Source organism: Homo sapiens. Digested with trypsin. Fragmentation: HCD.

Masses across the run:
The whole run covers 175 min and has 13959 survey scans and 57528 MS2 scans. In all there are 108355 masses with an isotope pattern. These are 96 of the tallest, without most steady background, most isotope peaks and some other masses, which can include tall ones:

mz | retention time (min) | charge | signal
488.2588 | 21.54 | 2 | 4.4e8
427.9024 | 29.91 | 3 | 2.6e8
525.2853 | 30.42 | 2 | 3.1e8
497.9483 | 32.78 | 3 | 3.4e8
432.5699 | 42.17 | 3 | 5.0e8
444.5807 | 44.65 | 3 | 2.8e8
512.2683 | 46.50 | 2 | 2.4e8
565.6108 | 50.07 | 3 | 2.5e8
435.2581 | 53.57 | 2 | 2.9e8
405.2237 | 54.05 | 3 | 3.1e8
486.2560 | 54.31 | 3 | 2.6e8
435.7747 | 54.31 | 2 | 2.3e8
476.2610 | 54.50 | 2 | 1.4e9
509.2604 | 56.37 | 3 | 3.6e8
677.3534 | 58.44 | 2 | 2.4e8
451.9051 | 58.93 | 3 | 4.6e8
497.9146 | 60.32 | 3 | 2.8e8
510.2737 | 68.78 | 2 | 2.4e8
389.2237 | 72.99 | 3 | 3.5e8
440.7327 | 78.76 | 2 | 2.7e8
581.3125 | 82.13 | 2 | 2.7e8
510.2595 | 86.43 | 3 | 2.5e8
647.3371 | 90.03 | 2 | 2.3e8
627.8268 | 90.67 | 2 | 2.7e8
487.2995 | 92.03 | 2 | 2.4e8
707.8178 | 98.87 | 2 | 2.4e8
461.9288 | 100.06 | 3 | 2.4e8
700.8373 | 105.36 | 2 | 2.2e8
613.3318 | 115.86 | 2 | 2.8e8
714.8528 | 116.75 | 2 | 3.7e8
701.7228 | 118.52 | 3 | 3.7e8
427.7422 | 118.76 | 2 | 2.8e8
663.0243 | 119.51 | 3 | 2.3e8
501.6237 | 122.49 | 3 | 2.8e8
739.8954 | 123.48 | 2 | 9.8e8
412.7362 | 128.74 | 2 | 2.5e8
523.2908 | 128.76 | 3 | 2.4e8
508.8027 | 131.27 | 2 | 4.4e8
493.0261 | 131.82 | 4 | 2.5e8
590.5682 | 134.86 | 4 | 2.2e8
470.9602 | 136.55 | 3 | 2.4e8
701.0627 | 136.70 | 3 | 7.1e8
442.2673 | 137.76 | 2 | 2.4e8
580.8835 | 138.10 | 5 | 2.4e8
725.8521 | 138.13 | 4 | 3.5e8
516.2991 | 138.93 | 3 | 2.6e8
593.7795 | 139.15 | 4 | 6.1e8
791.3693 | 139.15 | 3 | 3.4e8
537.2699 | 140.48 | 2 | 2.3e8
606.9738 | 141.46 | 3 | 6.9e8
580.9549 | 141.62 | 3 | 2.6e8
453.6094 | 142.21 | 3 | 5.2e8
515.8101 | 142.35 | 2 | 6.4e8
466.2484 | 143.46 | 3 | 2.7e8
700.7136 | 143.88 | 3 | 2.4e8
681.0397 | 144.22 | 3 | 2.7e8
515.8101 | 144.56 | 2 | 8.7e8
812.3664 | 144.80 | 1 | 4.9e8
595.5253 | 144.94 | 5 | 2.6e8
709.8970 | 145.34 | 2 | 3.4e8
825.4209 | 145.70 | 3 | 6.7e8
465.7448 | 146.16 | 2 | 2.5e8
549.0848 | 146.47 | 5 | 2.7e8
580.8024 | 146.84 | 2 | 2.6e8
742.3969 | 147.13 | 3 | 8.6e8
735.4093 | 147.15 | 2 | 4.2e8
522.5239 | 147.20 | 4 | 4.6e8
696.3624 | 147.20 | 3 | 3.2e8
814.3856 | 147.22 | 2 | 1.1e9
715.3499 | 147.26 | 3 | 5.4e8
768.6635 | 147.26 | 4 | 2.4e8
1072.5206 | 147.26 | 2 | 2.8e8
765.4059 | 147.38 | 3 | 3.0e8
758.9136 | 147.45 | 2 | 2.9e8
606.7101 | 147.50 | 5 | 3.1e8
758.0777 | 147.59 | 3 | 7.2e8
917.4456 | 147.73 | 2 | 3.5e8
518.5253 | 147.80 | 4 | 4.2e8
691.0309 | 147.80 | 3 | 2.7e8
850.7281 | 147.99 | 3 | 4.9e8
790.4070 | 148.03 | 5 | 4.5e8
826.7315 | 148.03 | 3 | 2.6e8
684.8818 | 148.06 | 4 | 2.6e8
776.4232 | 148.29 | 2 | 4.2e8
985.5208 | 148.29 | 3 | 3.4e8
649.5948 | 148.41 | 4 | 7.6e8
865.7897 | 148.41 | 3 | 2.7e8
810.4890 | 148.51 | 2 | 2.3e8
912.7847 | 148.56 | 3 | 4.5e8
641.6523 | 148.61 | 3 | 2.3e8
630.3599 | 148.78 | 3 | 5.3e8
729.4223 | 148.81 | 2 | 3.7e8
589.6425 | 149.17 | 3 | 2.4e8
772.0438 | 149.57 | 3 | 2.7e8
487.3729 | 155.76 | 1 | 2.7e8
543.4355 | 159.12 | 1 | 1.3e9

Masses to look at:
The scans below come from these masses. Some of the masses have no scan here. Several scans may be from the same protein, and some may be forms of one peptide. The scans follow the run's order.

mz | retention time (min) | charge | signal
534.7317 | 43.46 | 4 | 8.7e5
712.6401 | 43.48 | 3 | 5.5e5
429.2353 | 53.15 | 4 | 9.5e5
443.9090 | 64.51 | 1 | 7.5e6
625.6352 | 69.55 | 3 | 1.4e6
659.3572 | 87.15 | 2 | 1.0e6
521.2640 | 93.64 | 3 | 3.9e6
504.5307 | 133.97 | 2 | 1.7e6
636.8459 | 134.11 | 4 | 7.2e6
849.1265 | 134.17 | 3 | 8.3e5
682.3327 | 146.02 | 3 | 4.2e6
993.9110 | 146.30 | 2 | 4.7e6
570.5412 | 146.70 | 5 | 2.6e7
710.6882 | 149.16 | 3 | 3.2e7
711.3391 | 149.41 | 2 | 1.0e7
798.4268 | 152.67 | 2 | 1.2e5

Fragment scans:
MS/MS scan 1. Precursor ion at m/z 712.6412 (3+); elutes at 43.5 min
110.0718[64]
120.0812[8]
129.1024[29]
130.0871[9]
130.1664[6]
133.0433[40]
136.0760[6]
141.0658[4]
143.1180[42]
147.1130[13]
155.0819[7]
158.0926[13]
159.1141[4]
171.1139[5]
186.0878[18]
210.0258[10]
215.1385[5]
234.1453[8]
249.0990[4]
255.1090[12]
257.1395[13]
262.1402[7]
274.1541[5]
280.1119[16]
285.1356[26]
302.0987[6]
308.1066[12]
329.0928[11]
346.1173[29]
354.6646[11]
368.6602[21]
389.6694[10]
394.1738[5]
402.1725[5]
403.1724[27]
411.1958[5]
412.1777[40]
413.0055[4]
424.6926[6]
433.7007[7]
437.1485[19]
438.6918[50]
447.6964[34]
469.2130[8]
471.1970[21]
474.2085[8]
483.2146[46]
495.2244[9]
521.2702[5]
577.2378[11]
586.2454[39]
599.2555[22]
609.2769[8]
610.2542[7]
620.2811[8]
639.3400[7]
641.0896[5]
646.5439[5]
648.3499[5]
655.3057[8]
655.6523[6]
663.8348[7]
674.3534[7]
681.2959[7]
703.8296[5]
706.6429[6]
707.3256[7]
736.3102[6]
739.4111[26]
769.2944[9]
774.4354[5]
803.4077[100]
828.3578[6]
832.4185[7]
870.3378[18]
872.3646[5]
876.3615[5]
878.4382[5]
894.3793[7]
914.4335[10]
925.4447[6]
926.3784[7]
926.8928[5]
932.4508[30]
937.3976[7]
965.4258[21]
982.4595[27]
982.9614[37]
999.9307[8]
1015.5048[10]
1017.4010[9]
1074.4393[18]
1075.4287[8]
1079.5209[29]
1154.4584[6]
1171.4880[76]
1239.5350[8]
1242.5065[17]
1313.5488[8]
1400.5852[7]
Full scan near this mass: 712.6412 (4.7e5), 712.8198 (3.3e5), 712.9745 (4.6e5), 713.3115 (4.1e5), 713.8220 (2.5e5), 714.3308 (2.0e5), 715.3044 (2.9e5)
Labelled peaks:
147.1130	y1 +K
234.1453	y2 +S
394.1738	y3 +C[+57.0215]
495.2244	y4 +T
609.2769	y5 +N
769.2944	y6 +C[+57.0215]
870.3378	y7 +T
1017.4010	y8 +F
1074.4393	y9 +G
1171.4880	y10 +P
586.2454	y10^2+
1242.5065	y11 +A
1313.5488	y12 +A
1400.5852	y13 +S
926.3784	y17^2+
999.9307	y18^2+ +F
285.1356	b2 +HF
471.1970	b4 +AD
599.2555	b5 +Q
736.3102	b6 +H
368.6602	b6^2+
412.1777	b7^2+ +S
894.3793	b8 +A
447.6964	b8^2+
965.4258	b9 +A
483.2146	b9^2+
129.1024	y1-H2O
130.0871	y1-NH3
1154.4584	y10-NH3
577.2378	y10-H2O^2+
403.1724	b7-H2O^2+
876.3615	b8-H2O
438.6918	b8-H2O^2+
474.2085	b9-H2O^2+
257.1395	a2
706.6429	precursor-H2O^3+
155.0819	PG internal
110.0718	immonium H
120.0812	immonium F
133.0433	immonium C(cam)
Best match: HFADQHSAAPGFTC[+57.0215]NTC[+57.0215]SK 99%

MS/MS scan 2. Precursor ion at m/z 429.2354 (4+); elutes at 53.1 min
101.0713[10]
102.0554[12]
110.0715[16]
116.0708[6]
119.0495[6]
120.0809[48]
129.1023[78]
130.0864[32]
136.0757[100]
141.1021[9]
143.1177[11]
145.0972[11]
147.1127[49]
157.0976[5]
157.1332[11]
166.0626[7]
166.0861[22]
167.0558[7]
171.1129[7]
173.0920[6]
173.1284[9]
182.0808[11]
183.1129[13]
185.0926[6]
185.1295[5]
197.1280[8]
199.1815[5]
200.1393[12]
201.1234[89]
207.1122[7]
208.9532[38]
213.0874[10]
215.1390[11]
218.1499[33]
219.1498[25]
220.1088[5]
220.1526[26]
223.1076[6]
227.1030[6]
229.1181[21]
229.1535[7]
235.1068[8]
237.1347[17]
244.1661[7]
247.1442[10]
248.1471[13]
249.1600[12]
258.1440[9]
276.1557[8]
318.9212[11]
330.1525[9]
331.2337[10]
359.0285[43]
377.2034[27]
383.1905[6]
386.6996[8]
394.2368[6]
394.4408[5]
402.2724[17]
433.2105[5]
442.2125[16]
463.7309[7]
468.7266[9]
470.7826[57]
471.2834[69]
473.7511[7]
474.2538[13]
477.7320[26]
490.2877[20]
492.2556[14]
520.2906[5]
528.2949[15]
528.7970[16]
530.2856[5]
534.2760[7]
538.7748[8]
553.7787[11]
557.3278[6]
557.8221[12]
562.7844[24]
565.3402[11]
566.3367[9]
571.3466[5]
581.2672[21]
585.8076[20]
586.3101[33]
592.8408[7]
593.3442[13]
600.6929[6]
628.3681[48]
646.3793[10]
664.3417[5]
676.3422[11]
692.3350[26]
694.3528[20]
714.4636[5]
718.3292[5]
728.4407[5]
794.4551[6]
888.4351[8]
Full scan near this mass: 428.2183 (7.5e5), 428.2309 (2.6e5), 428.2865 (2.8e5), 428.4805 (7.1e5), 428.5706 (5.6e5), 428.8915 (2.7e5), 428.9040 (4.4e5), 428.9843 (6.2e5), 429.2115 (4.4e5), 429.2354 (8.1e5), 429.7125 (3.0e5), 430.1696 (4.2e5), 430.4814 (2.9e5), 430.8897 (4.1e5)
Labelled peaks:
147.1127	y1 +K
276.1557	y2 +E
377.2034	y3 +T
490.2877	y4 +I
646.3793	y6 +GV
237.1347	b2 +VH
442.2125	b7^2+
477.7320	b8^2+ +A
534.2760	b9^2+ +L
562.7844	b10^2+ +G
129.1023	y1-H2O
130.0864	y1-NH3
258.1440	y2-H2O
571.3466	y5-H2O
628.3681	y6-H2O
470.7826	y9-H2O^2+
433.2105	b7-H2O^2+
468.7266	b8-H2O^2+
553.7787	b10-H2O^2+
101.0713	immonium Q
102.0554	immonium E
110.0715	immonium H
471.2834	y9-H2O^2+ iso1
Best match: VHTTRC[+57.0215]QALGVITEK picked at isotope +1 99%

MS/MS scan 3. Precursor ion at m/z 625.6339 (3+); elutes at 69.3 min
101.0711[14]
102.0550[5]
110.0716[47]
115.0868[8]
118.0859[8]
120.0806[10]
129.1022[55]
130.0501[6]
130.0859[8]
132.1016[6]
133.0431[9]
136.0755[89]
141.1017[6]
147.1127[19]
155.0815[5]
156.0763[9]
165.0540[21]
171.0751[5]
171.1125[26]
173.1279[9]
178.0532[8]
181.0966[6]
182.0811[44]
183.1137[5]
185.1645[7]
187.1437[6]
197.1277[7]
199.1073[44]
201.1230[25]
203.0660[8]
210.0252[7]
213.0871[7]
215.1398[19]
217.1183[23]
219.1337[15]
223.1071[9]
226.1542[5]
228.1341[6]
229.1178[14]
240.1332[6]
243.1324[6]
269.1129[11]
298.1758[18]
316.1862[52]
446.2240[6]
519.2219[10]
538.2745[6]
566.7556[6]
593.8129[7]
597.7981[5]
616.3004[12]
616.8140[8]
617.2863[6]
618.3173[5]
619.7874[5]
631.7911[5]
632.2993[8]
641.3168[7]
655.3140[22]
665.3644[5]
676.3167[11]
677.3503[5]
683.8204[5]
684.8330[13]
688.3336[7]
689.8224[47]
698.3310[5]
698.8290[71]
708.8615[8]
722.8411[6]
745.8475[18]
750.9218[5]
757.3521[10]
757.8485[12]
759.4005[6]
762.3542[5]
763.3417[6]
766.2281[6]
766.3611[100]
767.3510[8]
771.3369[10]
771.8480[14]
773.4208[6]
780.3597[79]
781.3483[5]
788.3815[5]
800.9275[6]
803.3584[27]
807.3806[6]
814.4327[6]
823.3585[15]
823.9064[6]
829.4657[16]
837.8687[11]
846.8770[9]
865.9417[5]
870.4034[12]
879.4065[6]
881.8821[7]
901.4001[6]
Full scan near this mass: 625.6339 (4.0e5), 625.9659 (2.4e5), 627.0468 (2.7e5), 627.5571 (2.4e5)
Labelled peaks:
118.0859	y1 +V
219.1337	y2 +T
316.1862	y3 +P
619.7874	b11^2+
655.3140	b12^2+ +A
698.8290	b13^2+ +S
780.3597	b14^2+ +Y
879.4065	b16^2+ +PT
201.1230	y2-H2O
298.1758	y3-H2O
689.8224	b13-H2O^2+
771.8480	b14-NH3^2+
870.4034	b16-H2O^2+
110.0716	immonium H
133.0431	immonium C(cam)
136.0755	immonium Y
Best match: DRRNHC[+57.0215]GIASAASYPTV 85%

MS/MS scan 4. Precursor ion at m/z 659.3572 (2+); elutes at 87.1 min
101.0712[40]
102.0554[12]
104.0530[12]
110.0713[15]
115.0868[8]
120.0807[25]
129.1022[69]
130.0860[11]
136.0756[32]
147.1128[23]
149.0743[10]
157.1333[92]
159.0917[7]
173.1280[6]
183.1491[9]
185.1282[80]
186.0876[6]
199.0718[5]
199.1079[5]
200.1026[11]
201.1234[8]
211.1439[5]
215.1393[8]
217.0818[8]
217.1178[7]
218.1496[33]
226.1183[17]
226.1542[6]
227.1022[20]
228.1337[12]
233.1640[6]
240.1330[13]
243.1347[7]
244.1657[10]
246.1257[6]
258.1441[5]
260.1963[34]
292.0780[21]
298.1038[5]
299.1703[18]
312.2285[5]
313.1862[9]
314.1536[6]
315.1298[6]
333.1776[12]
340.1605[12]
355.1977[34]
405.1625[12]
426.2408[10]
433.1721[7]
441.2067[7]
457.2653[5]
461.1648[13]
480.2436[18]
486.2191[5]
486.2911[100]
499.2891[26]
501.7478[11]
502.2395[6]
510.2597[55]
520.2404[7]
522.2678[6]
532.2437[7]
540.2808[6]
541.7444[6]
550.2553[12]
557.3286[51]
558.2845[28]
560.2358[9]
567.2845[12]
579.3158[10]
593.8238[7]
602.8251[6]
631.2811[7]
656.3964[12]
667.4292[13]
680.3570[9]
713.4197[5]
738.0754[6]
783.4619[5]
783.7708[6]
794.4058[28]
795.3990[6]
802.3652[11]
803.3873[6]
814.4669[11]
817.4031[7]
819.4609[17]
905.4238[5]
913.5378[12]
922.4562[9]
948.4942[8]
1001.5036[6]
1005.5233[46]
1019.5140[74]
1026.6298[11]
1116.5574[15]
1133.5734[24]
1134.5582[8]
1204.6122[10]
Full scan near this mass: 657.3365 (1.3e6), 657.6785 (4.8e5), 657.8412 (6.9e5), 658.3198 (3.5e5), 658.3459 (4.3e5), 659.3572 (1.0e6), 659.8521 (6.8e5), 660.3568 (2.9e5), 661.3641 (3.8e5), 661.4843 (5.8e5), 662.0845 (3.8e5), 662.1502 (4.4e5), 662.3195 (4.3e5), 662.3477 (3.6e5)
Labelled peaks:
260.1963	y2 +KI
486.2911	y4 +PE
557.3286	y5 +A
656.3964	y6 +V
819.4609	y7 +Y
948.4942	y8 +E
1005.5233	y9 +G
1133.5734	y10 +Q
1204.6122	y11 +A
185.1282	b2 +LA
313.1862	b3 +Q
1116.5574	y10-NH3
558.2845	y10-H2O^2+
157.1333	a2
315.1298	QGE internal
355.1977	PEK internal
101.0712	immonium Q
102.0554	immonium E
136.0756	immonium Y
Best match: LAQGEYVAPEKI 99%

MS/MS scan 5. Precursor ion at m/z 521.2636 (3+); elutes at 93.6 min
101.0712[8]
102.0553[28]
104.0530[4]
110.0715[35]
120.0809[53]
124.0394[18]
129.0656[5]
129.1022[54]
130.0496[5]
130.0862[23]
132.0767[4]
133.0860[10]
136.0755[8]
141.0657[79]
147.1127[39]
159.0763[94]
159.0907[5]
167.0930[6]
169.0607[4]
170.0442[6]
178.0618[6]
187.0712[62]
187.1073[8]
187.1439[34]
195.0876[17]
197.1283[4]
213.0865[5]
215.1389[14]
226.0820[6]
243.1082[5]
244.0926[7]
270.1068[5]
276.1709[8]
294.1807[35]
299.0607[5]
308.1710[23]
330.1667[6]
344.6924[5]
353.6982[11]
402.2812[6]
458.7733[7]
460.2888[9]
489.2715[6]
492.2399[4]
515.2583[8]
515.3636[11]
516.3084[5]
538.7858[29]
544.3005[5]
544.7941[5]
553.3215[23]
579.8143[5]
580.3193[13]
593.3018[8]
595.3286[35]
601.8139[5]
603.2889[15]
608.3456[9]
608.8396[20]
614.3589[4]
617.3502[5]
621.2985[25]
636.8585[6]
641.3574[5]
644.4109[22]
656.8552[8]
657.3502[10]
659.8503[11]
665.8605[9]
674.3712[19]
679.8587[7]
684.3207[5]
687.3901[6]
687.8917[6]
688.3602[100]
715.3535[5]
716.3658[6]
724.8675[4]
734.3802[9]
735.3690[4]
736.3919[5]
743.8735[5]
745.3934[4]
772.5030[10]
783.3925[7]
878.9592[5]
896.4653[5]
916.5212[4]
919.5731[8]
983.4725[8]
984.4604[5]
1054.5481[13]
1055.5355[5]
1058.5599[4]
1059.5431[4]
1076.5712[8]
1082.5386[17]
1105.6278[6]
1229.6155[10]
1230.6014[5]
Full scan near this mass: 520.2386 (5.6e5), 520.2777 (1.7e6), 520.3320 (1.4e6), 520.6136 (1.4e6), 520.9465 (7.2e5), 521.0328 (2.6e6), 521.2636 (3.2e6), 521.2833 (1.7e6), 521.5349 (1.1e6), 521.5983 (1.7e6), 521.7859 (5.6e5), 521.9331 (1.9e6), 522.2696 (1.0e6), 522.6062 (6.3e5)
Labelled peaks:
147.1127	y1 +K
294.1807	y2 +F
197.1283	y3^2+ +V
458.7733	y8^2+
1076.5712	y9 +C[+57.0215]
538.7858	y9^2+
595.3286	y10^2+ +I
659.8503	y11^2+ +E
688.3602	y12^2+ +G
187.0712	b2 +GE
244.0926	b3 +G
129.1022	y1-H2O
130.0862	y1-NH3
276.1709	y2-H2O
1059.5431	y9-NH3
743.8735	y13-H2O^2+
169.0607	b2-H2O
226.0820	b3-H2O
159.0763	a2
515.2583	precursor-H2O^3+
102.0553	immonium E
120.0809	immonium F
Best match: GEGEIC[+57.0215]VRGPNVFK 99%

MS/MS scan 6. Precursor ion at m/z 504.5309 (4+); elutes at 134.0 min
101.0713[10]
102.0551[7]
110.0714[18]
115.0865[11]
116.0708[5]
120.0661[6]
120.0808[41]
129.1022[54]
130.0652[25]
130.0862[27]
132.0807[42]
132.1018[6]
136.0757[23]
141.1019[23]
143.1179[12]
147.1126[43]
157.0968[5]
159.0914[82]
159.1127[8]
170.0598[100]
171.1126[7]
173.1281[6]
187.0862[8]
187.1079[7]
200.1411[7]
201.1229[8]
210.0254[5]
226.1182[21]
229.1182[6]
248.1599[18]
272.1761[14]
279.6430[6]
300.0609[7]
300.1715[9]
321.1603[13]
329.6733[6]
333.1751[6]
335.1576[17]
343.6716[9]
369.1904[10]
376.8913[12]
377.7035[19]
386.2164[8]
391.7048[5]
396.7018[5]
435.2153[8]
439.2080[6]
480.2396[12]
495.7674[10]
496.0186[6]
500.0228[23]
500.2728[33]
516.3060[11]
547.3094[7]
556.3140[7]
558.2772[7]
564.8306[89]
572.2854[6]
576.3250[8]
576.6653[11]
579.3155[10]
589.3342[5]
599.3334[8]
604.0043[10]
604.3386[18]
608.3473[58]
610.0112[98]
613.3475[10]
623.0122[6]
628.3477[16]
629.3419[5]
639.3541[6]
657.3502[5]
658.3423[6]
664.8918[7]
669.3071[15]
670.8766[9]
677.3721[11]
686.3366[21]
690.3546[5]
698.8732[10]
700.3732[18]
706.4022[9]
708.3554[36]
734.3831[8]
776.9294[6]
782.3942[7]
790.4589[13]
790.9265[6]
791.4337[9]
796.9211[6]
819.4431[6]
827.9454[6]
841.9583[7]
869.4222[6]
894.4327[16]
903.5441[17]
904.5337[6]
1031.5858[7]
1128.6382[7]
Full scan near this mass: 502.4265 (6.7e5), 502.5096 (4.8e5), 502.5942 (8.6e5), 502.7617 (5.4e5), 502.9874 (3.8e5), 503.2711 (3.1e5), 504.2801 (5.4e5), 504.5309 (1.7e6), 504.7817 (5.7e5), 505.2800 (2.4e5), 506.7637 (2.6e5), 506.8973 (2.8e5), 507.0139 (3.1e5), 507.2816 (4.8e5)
Labelled peaks:
147.1126	y1 +K
248.1599	y2 +T
677.3721	y5 +RC[+57.0215]L
790.4589	y6 +L
903.5441	y7 +L
516.3060	y8^2+ +Q
564.8306	y9^2+ +P
376.8913	y9^3+
608.3473	y10^2+ +S
664.8918	y11^2+ +L
576.3250	y14^3+ +RNQ
610.0112	y15^3+ +T
558.2772	b4
279.6430	b4^2+
686.3366	b5 +Q
343.6716	b5^2+
129.1022	y1-H2O
130.0862	y1-NH3
116.0708	y2-NH3^2+
556.3140	y9-NH3^2+
776.9294	y13-H2O^2+
669.3071	b5-NH3
335.1576	b5-NH3^2+
782.3942	b6-NH3
391.7048	b6-NH3^2+
869.4222	b7-NH3
435.2153	b7-NH3^2+
658.3423	a5
500.0228	precursor-NH3^4+
173.1281	LS-CO internal
201.1229	LS internal
226.1182	PQ internal
101.0713	immonium Q
159.0914	immonium W
500.2728	precursor-NH3^4+ iso1
Best match: WTRNQLSPQLLRC[+57.0215]LTK picked at isotope +1 99%

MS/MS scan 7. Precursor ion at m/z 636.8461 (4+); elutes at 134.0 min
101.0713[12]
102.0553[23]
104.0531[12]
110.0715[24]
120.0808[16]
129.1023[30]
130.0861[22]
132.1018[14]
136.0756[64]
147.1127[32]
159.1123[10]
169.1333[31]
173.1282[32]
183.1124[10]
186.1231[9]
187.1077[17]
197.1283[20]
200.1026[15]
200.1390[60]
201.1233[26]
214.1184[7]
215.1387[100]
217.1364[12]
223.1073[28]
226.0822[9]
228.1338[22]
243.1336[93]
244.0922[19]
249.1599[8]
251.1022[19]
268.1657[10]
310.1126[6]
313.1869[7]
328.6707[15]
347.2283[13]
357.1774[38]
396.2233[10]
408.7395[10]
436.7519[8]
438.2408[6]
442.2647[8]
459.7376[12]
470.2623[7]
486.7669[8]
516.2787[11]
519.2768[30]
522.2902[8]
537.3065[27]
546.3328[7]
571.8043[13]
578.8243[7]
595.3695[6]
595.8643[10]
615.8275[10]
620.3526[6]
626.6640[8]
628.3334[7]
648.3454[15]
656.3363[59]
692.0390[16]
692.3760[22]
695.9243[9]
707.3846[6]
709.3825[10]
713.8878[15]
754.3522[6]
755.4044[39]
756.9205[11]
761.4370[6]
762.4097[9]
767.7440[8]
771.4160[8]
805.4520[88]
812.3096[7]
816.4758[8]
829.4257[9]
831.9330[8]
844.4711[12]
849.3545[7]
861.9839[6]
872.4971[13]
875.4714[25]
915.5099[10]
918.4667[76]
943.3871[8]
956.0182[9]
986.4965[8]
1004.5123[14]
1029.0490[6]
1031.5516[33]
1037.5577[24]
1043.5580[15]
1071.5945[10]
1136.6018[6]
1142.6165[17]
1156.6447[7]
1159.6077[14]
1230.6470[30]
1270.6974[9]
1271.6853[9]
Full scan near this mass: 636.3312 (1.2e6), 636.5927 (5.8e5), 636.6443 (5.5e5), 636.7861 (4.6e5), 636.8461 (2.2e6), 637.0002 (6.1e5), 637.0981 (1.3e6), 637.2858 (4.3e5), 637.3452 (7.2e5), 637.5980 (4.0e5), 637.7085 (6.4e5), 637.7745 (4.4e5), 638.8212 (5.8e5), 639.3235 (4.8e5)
Labelled peaks:
147.1127	y1 +K
347.2283	y3 +SL
519.2768	y5 +GD
656.3363	y6 +H
328.6707	y6^2+
755.4044	y7 +V
918.4667	y8 +Y
459.7376	y8^2+
1031.5516	y9 +I
516.2787	y9^2+
1159.6077	y10 +Q
1230.6470	y11 +A
615.8275	y11^2+
713.8878	y13^2+ +PV
956.0182	y17^2+
1037.5577	y18^2+ +Y
692.0390	y18^3+
767.7440	y20^3+ +NI
243.1336	b2 +IE
357.1774	b3 +N
470.2623	b4 +I
129.1023	y1-H2O
130.0861	y1-NH3
1029.0490	y18-NH3^2+
1142.6165	y20-NH3^2+
215.1387	a2
442.2647	a4
169.1333	PV-CO internal
173.1282	SL-CO internal
183.1124	SL-H2O internal
197.1283	PV internal
200.1026	AQ internal
200.1390	NI-CO internal
201.1233	SL internal
226.0822	EN-H2O internal
228.1338	NI internal
244.0922	EN internal
268.1657	PVA internal
310.1126	HGD internal
313.1869	AQI internal
396.2233	QPVA internal
101.0713	immonium Q
102.0553	immonium E
110.0715	immonium H
136.0756	immonium Y
692.3760	y18^3+ iso1
Best match: IENIYIRSQPVAQIYVHGDSLK picked at isotope +1 99%

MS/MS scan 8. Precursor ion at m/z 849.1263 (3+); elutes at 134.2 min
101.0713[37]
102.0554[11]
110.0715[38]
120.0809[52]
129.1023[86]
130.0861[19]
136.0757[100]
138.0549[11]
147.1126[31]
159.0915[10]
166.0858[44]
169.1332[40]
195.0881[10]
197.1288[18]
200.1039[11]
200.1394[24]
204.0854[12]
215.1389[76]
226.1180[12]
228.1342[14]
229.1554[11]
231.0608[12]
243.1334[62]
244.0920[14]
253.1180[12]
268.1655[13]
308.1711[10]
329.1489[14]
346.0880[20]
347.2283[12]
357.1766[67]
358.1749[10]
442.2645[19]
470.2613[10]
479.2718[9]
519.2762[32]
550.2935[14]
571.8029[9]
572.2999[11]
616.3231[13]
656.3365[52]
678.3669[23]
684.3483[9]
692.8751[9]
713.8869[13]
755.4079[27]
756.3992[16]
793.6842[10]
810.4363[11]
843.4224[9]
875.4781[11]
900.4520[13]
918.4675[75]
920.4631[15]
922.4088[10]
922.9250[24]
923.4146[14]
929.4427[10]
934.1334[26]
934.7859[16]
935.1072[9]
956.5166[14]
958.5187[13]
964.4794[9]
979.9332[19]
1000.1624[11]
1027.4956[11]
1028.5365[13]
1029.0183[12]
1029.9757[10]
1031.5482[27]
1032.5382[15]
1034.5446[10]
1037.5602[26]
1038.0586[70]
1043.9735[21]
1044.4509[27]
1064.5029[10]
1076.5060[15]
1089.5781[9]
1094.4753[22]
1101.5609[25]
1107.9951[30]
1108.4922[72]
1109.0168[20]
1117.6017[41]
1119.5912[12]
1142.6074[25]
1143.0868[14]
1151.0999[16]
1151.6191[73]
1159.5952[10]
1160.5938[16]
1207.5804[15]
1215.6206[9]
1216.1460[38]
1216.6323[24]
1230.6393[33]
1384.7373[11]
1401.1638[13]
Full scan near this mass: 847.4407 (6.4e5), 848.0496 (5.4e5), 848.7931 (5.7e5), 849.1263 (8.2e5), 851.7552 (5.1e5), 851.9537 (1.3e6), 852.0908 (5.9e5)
Labelled peaks:
147.1126	y1 +K
347.2283	y3 +SL
519.2762	y5 +GD
656.3365	y6 +H
755.4079	y7 +V
918.4675	y8 +Y
1031.5482	y9 +I
1159.5952	y10 +Q
1230.6393	y11 +A
713.8869	y13^2+ +PV
1037.5602	y18^2+
1151.0999	y20^2+ +NI
1215.6206	y21^2+ +E
243.1334	b2 +IE
357.1766	b3 +N
470.2613	b4 +I
1117.6017	b9
1384.7373	b12 +PVA
692.8751	b12^2+
1142.6074	b20^2+
129.1023	y1-H2O
130.0861	y1-NH3
900.4520	y8-H2O
571.8029	y10-NH3^2+
1028.5365	y18-H2O^2+
550.2935	b9-H2O^2+
1032.5382	b18-H2O^2+
215.1389	a2
442.2645	a4
268.1655	PVA internal
101.0713	immonium Q
102.0554	immonium E
110.0715	immonium H
136.0757	immonium Y
572.2999	y10-NH3^2+ iso1
1038.0586	y18^2+ iso1
1160.5938	y10 iso1
Best match: IENIYIRSQPVAQIYVHGDSLK picked at isotope +2 90% or IENIYIRSQPVAQ[+0.9840]IYVHGDSLK picked at isotope +1 5%
The extra dalton could be deamidation or an isotope peak.

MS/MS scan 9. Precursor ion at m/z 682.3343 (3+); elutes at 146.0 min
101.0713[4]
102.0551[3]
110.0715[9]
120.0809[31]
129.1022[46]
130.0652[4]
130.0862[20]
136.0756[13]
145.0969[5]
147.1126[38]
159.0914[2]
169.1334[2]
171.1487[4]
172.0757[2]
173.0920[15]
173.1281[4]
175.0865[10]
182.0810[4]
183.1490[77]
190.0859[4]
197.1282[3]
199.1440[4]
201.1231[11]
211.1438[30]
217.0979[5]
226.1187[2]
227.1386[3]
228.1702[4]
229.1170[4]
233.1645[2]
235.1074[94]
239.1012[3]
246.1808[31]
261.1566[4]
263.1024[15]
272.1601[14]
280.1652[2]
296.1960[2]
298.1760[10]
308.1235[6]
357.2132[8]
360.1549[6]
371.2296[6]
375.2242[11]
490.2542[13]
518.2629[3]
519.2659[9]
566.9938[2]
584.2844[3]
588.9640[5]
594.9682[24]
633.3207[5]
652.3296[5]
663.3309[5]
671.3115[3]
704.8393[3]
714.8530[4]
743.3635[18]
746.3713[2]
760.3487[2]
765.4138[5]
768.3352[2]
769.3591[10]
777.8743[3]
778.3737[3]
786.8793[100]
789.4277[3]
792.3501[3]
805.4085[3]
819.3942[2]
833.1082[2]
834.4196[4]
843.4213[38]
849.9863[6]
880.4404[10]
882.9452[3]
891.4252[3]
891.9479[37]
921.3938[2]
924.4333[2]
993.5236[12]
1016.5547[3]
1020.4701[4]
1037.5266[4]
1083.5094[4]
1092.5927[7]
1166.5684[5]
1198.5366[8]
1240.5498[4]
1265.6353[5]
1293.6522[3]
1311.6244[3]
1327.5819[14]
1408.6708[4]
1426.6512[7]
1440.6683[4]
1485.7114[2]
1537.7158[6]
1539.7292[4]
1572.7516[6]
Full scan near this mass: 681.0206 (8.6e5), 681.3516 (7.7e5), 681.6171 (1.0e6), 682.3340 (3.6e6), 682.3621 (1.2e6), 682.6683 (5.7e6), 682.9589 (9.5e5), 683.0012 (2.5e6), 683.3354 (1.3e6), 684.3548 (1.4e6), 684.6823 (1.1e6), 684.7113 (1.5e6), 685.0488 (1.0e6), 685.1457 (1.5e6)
Labelled peaks:
147.1126	y1 +K
246.1808	y2 +V
375.2242	y3 +E
490.2542	y4 +D
768.3352	y6 +YD
924.4333	y7 +R
1037.5266	y8 +L
519.2659	y8^2+
1166.5684	y9 +E
1265.6353	y10 +V
633.3207	y10^2+
714.8530	y11^2+ +Y
1485.7114	y12 +G
743.3635	y12^2+
1572.7516	y13 +S
786.8793	y13^2+
843.4213	y14^2+ +L
891.9479	y15^2+ +P
594.9682	y15^3+
263.1024	b2 +DF
360.1549	b3 +P
778.3737	b13^2+
129.1022	y1-H2O
130.0862	y1-NH3
228.1702	y2-H2O
357.2132	y3-H2O
777.8743	y13-H2O^2+
834.4196	y14-H2O^2+
882.9452	y15-H2O^2+
235.1074	a2
173.1281	LS-CO internal
183.1490	PL-CO internal
201.1231	LS internal
211.1438	PL internal
229.1170	VE internal
280.1652	PLS-H2O internal
298.1760	PLS internal
308.1235	SGY internal
518.2629	PLSGY internal
102.0551	immonium E
120.0809	immonium F
136.0756	immonium Y
Best match: DFPLSGYVELRYDDEVK 99%

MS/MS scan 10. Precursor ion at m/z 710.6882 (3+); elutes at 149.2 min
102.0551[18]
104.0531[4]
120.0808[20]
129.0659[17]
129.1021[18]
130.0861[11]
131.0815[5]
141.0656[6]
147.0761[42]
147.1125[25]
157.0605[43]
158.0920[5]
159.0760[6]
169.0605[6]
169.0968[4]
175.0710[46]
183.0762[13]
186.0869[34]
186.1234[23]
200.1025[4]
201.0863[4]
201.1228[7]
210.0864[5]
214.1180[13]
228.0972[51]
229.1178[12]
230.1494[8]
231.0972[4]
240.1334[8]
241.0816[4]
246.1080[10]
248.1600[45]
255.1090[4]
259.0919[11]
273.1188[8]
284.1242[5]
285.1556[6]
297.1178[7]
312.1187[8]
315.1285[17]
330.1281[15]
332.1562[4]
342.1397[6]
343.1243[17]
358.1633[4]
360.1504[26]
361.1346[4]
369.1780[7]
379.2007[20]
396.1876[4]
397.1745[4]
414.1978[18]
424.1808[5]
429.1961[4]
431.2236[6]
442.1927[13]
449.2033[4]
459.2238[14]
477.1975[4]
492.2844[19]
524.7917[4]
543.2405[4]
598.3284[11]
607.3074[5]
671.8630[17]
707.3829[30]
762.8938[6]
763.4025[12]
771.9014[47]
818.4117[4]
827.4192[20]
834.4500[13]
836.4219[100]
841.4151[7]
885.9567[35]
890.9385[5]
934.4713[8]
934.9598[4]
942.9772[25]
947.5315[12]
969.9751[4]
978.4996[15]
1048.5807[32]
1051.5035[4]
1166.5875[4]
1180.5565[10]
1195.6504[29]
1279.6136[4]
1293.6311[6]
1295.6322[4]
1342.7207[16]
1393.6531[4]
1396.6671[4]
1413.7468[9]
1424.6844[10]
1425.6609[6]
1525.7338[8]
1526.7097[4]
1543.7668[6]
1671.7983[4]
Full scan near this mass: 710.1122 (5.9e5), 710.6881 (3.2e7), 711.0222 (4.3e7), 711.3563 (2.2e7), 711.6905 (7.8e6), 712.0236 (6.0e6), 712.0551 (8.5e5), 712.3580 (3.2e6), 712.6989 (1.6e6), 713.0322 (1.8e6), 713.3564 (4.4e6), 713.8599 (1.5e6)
Labelled peaks:
147.1125	y1 +K
248.1600	y2 +T
379.2007	y3 +M
492.2844	y4 +I
607.3074	y5 +D
834.4500	y7 +AR
947.5315	y8 +L
1048.5807	y9 +T
524.7917	y9^2+
1195.6504	y10 +F
598.3284	y10^2+
1342.7207	y11 +F
671.8630	y11^2+
1413.7468	y12 +A
707.3829	y12^2+
771.9014	y13^2+ +E
836.4219	y14^2+ +E
885.9567	y15^2+ +V
942.9772	y16^2+ +N
978.4996	y17^2+ +A
175.0710	b2 +SS
246.1080	b3 +A
360.1504	b4 +N
459.2238	b5 +V
129.1021	y1-H2O
130.0861	y1-NH3
230.1494	y2-H2O
762.8938	y13-H2O^2+
827.4192	y14-H2O^2+
934.4713	y16-NH3^2+
969.9751	y17-NH3^2+
157.0605	b2-H2O
228.0972	b3-H2O
342.1397	b4-H2O
343.1243	b4-NH3
442.1927	b5-NH3
147.0761	a2
332.1562	a4
431.2236	a5
131.0815	SA-CO internal
141.0656	SA-H2O internal
158.0920	AN-CO internal
159.0760	SA internal
183.0762	EA-H2O internal
186.0869	AN internal
186.1234	NV-CO internal
201.0863	EA internal
201.1228	VE-CO internal
214.1180	NV internal
229.1178	VE internal
231.0972	EE-CO internal
241.0816	EE-H2O internal
255.1090	SAN-H2O internal
259.0919	EE internal
273.1188	SAN internal
285.1556	ANV internal
312.1187	EEA-H2O internal
330.1281	EEA internal
358.1633	VEE internal
414.1978	ANVE internal
429.1961	VEEA internal
477.1975	EEAF internal
102.0551	immonium E
104.0531	immonium M
120.0808	immonium F
Best match: SSANVEEAFFTLARDIMTK 99%

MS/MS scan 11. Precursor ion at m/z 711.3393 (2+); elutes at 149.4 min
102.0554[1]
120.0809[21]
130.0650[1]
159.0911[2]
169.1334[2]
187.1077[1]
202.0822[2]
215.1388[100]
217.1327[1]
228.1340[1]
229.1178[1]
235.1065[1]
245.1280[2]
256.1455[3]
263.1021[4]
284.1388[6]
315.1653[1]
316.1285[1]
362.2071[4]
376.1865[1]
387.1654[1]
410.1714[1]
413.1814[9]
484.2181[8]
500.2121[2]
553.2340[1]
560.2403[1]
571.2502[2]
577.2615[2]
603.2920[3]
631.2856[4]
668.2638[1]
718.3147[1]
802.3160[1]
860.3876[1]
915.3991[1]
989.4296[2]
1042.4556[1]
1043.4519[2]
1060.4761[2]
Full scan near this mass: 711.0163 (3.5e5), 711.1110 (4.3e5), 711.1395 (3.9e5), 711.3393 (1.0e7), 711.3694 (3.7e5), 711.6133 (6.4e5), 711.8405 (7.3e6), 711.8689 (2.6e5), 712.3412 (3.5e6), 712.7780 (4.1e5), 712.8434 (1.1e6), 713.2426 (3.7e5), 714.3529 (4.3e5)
Labelled peaks:
215.1388	y2 +PV
362.2071	y3 +F
263.1021	b2 +FD
376.1865	b3 +L
577.2615	b5 +NS
860.3876	b7 +PW
989.4296	b8 +E
1060.4761	b9 +A
560.2403	b5-NH3
1042.4556	b9-H2O
1043.4519	b9-NH3
235.1065	a2
202.0822	NS internal
217.1327	FP-CO internal
228.1340	LN internal
229.1178	DL internal
245.1280	FP internal
256.1455	PW-CO internal
284.1388	PW internal
315.1653	LNS internal
316.1285	WE internal
387.1654	WEA internal
413.1814	PWE internal
484.2181	PWEA internal
500.2121	SPWE internal
631.2856	PWEAF internal
102.0554	immonium E
120.0809	immonium F
159.0911	immonium W
Best match: FDLNSPWEAFPV 99%

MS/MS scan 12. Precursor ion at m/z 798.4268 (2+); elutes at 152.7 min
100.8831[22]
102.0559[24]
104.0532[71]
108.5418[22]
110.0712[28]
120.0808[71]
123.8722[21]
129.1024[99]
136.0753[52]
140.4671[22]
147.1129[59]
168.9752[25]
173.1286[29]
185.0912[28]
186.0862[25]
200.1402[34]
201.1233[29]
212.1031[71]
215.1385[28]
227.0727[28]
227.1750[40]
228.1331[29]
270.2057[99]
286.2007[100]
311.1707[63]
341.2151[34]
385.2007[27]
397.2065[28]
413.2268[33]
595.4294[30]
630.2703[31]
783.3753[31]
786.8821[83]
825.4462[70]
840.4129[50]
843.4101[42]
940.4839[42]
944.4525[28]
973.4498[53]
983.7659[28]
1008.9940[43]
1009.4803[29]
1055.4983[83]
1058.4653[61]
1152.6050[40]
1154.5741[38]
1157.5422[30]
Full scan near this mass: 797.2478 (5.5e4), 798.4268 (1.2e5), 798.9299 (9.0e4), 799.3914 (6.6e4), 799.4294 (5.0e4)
Labelled peaks: none
Best match: none found

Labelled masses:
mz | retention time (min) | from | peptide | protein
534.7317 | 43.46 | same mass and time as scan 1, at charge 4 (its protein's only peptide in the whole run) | HFADQHSAAPGFTC[+57.0215]NTC[+57.0215]SK | FAM221A (rests on one peptide)
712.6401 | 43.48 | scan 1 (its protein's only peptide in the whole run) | HFADQHSAAPGFTC[+57.0215]NTC[+57.0215]SK | FAM221A (rests on one peptide)
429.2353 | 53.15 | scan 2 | VHTTRC[+57.0215]QALGVITEK picked at isotope +1 | ERAL1
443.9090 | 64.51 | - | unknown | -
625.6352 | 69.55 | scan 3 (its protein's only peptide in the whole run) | DRRNHC[+57.0215]GIASAASYPTV | CTSL (rests on one peptide)
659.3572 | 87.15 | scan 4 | LAQGEYVAPEKI | ACSL6
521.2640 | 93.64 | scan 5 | GEGEIC[+57.0215]VRGPNVFK | ACSL6
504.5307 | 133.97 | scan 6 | WTRNQLSPQLLRC[+57.0215]LTK picked at isotope +1 | ERAL1
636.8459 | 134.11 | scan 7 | IENIYIRSQPVAQIYVHGDSLK picked at isotope +1 | ACSL6
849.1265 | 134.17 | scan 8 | IENIYIRSQPVAQIYVHGDSLK picked at isotope +2 | ACSL6
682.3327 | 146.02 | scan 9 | DFPLSGYVELRYDDEVK | NDUFS3
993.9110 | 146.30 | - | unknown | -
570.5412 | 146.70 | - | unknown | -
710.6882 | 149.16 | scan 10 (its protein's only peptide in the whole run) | SSANVEEAFFTLARDIMTK | RAB8B (rests on one peptide)
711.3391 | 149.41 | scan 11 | FDLNSPWEAFPV | NDUFS3
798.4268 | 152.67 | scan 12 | unknown | -

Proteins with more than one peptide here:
- Scans 2 and 6: 2 peptides of GTPase Era, mitochondrial (ERAL1, O75616). These scans cover residues 145-159 and 210-225 of its 437 residues.
- Scans 4, 5, 7 and 8: 3 peptides of Long-chain-fatty-acid--CoA ligase 6 (ACSL6, Q9UKU0). These scans cover residues 504-517 and 562-594 of its 697 residues.
- Scans 9 and 11: 2 peptides of NADH dehydrogenase [ubiquinone] iron-sulfur protein 3, mitochondrial (NDUFS3, O75489). These scans cover residues 201-217 and 233-244 of its 264 residues.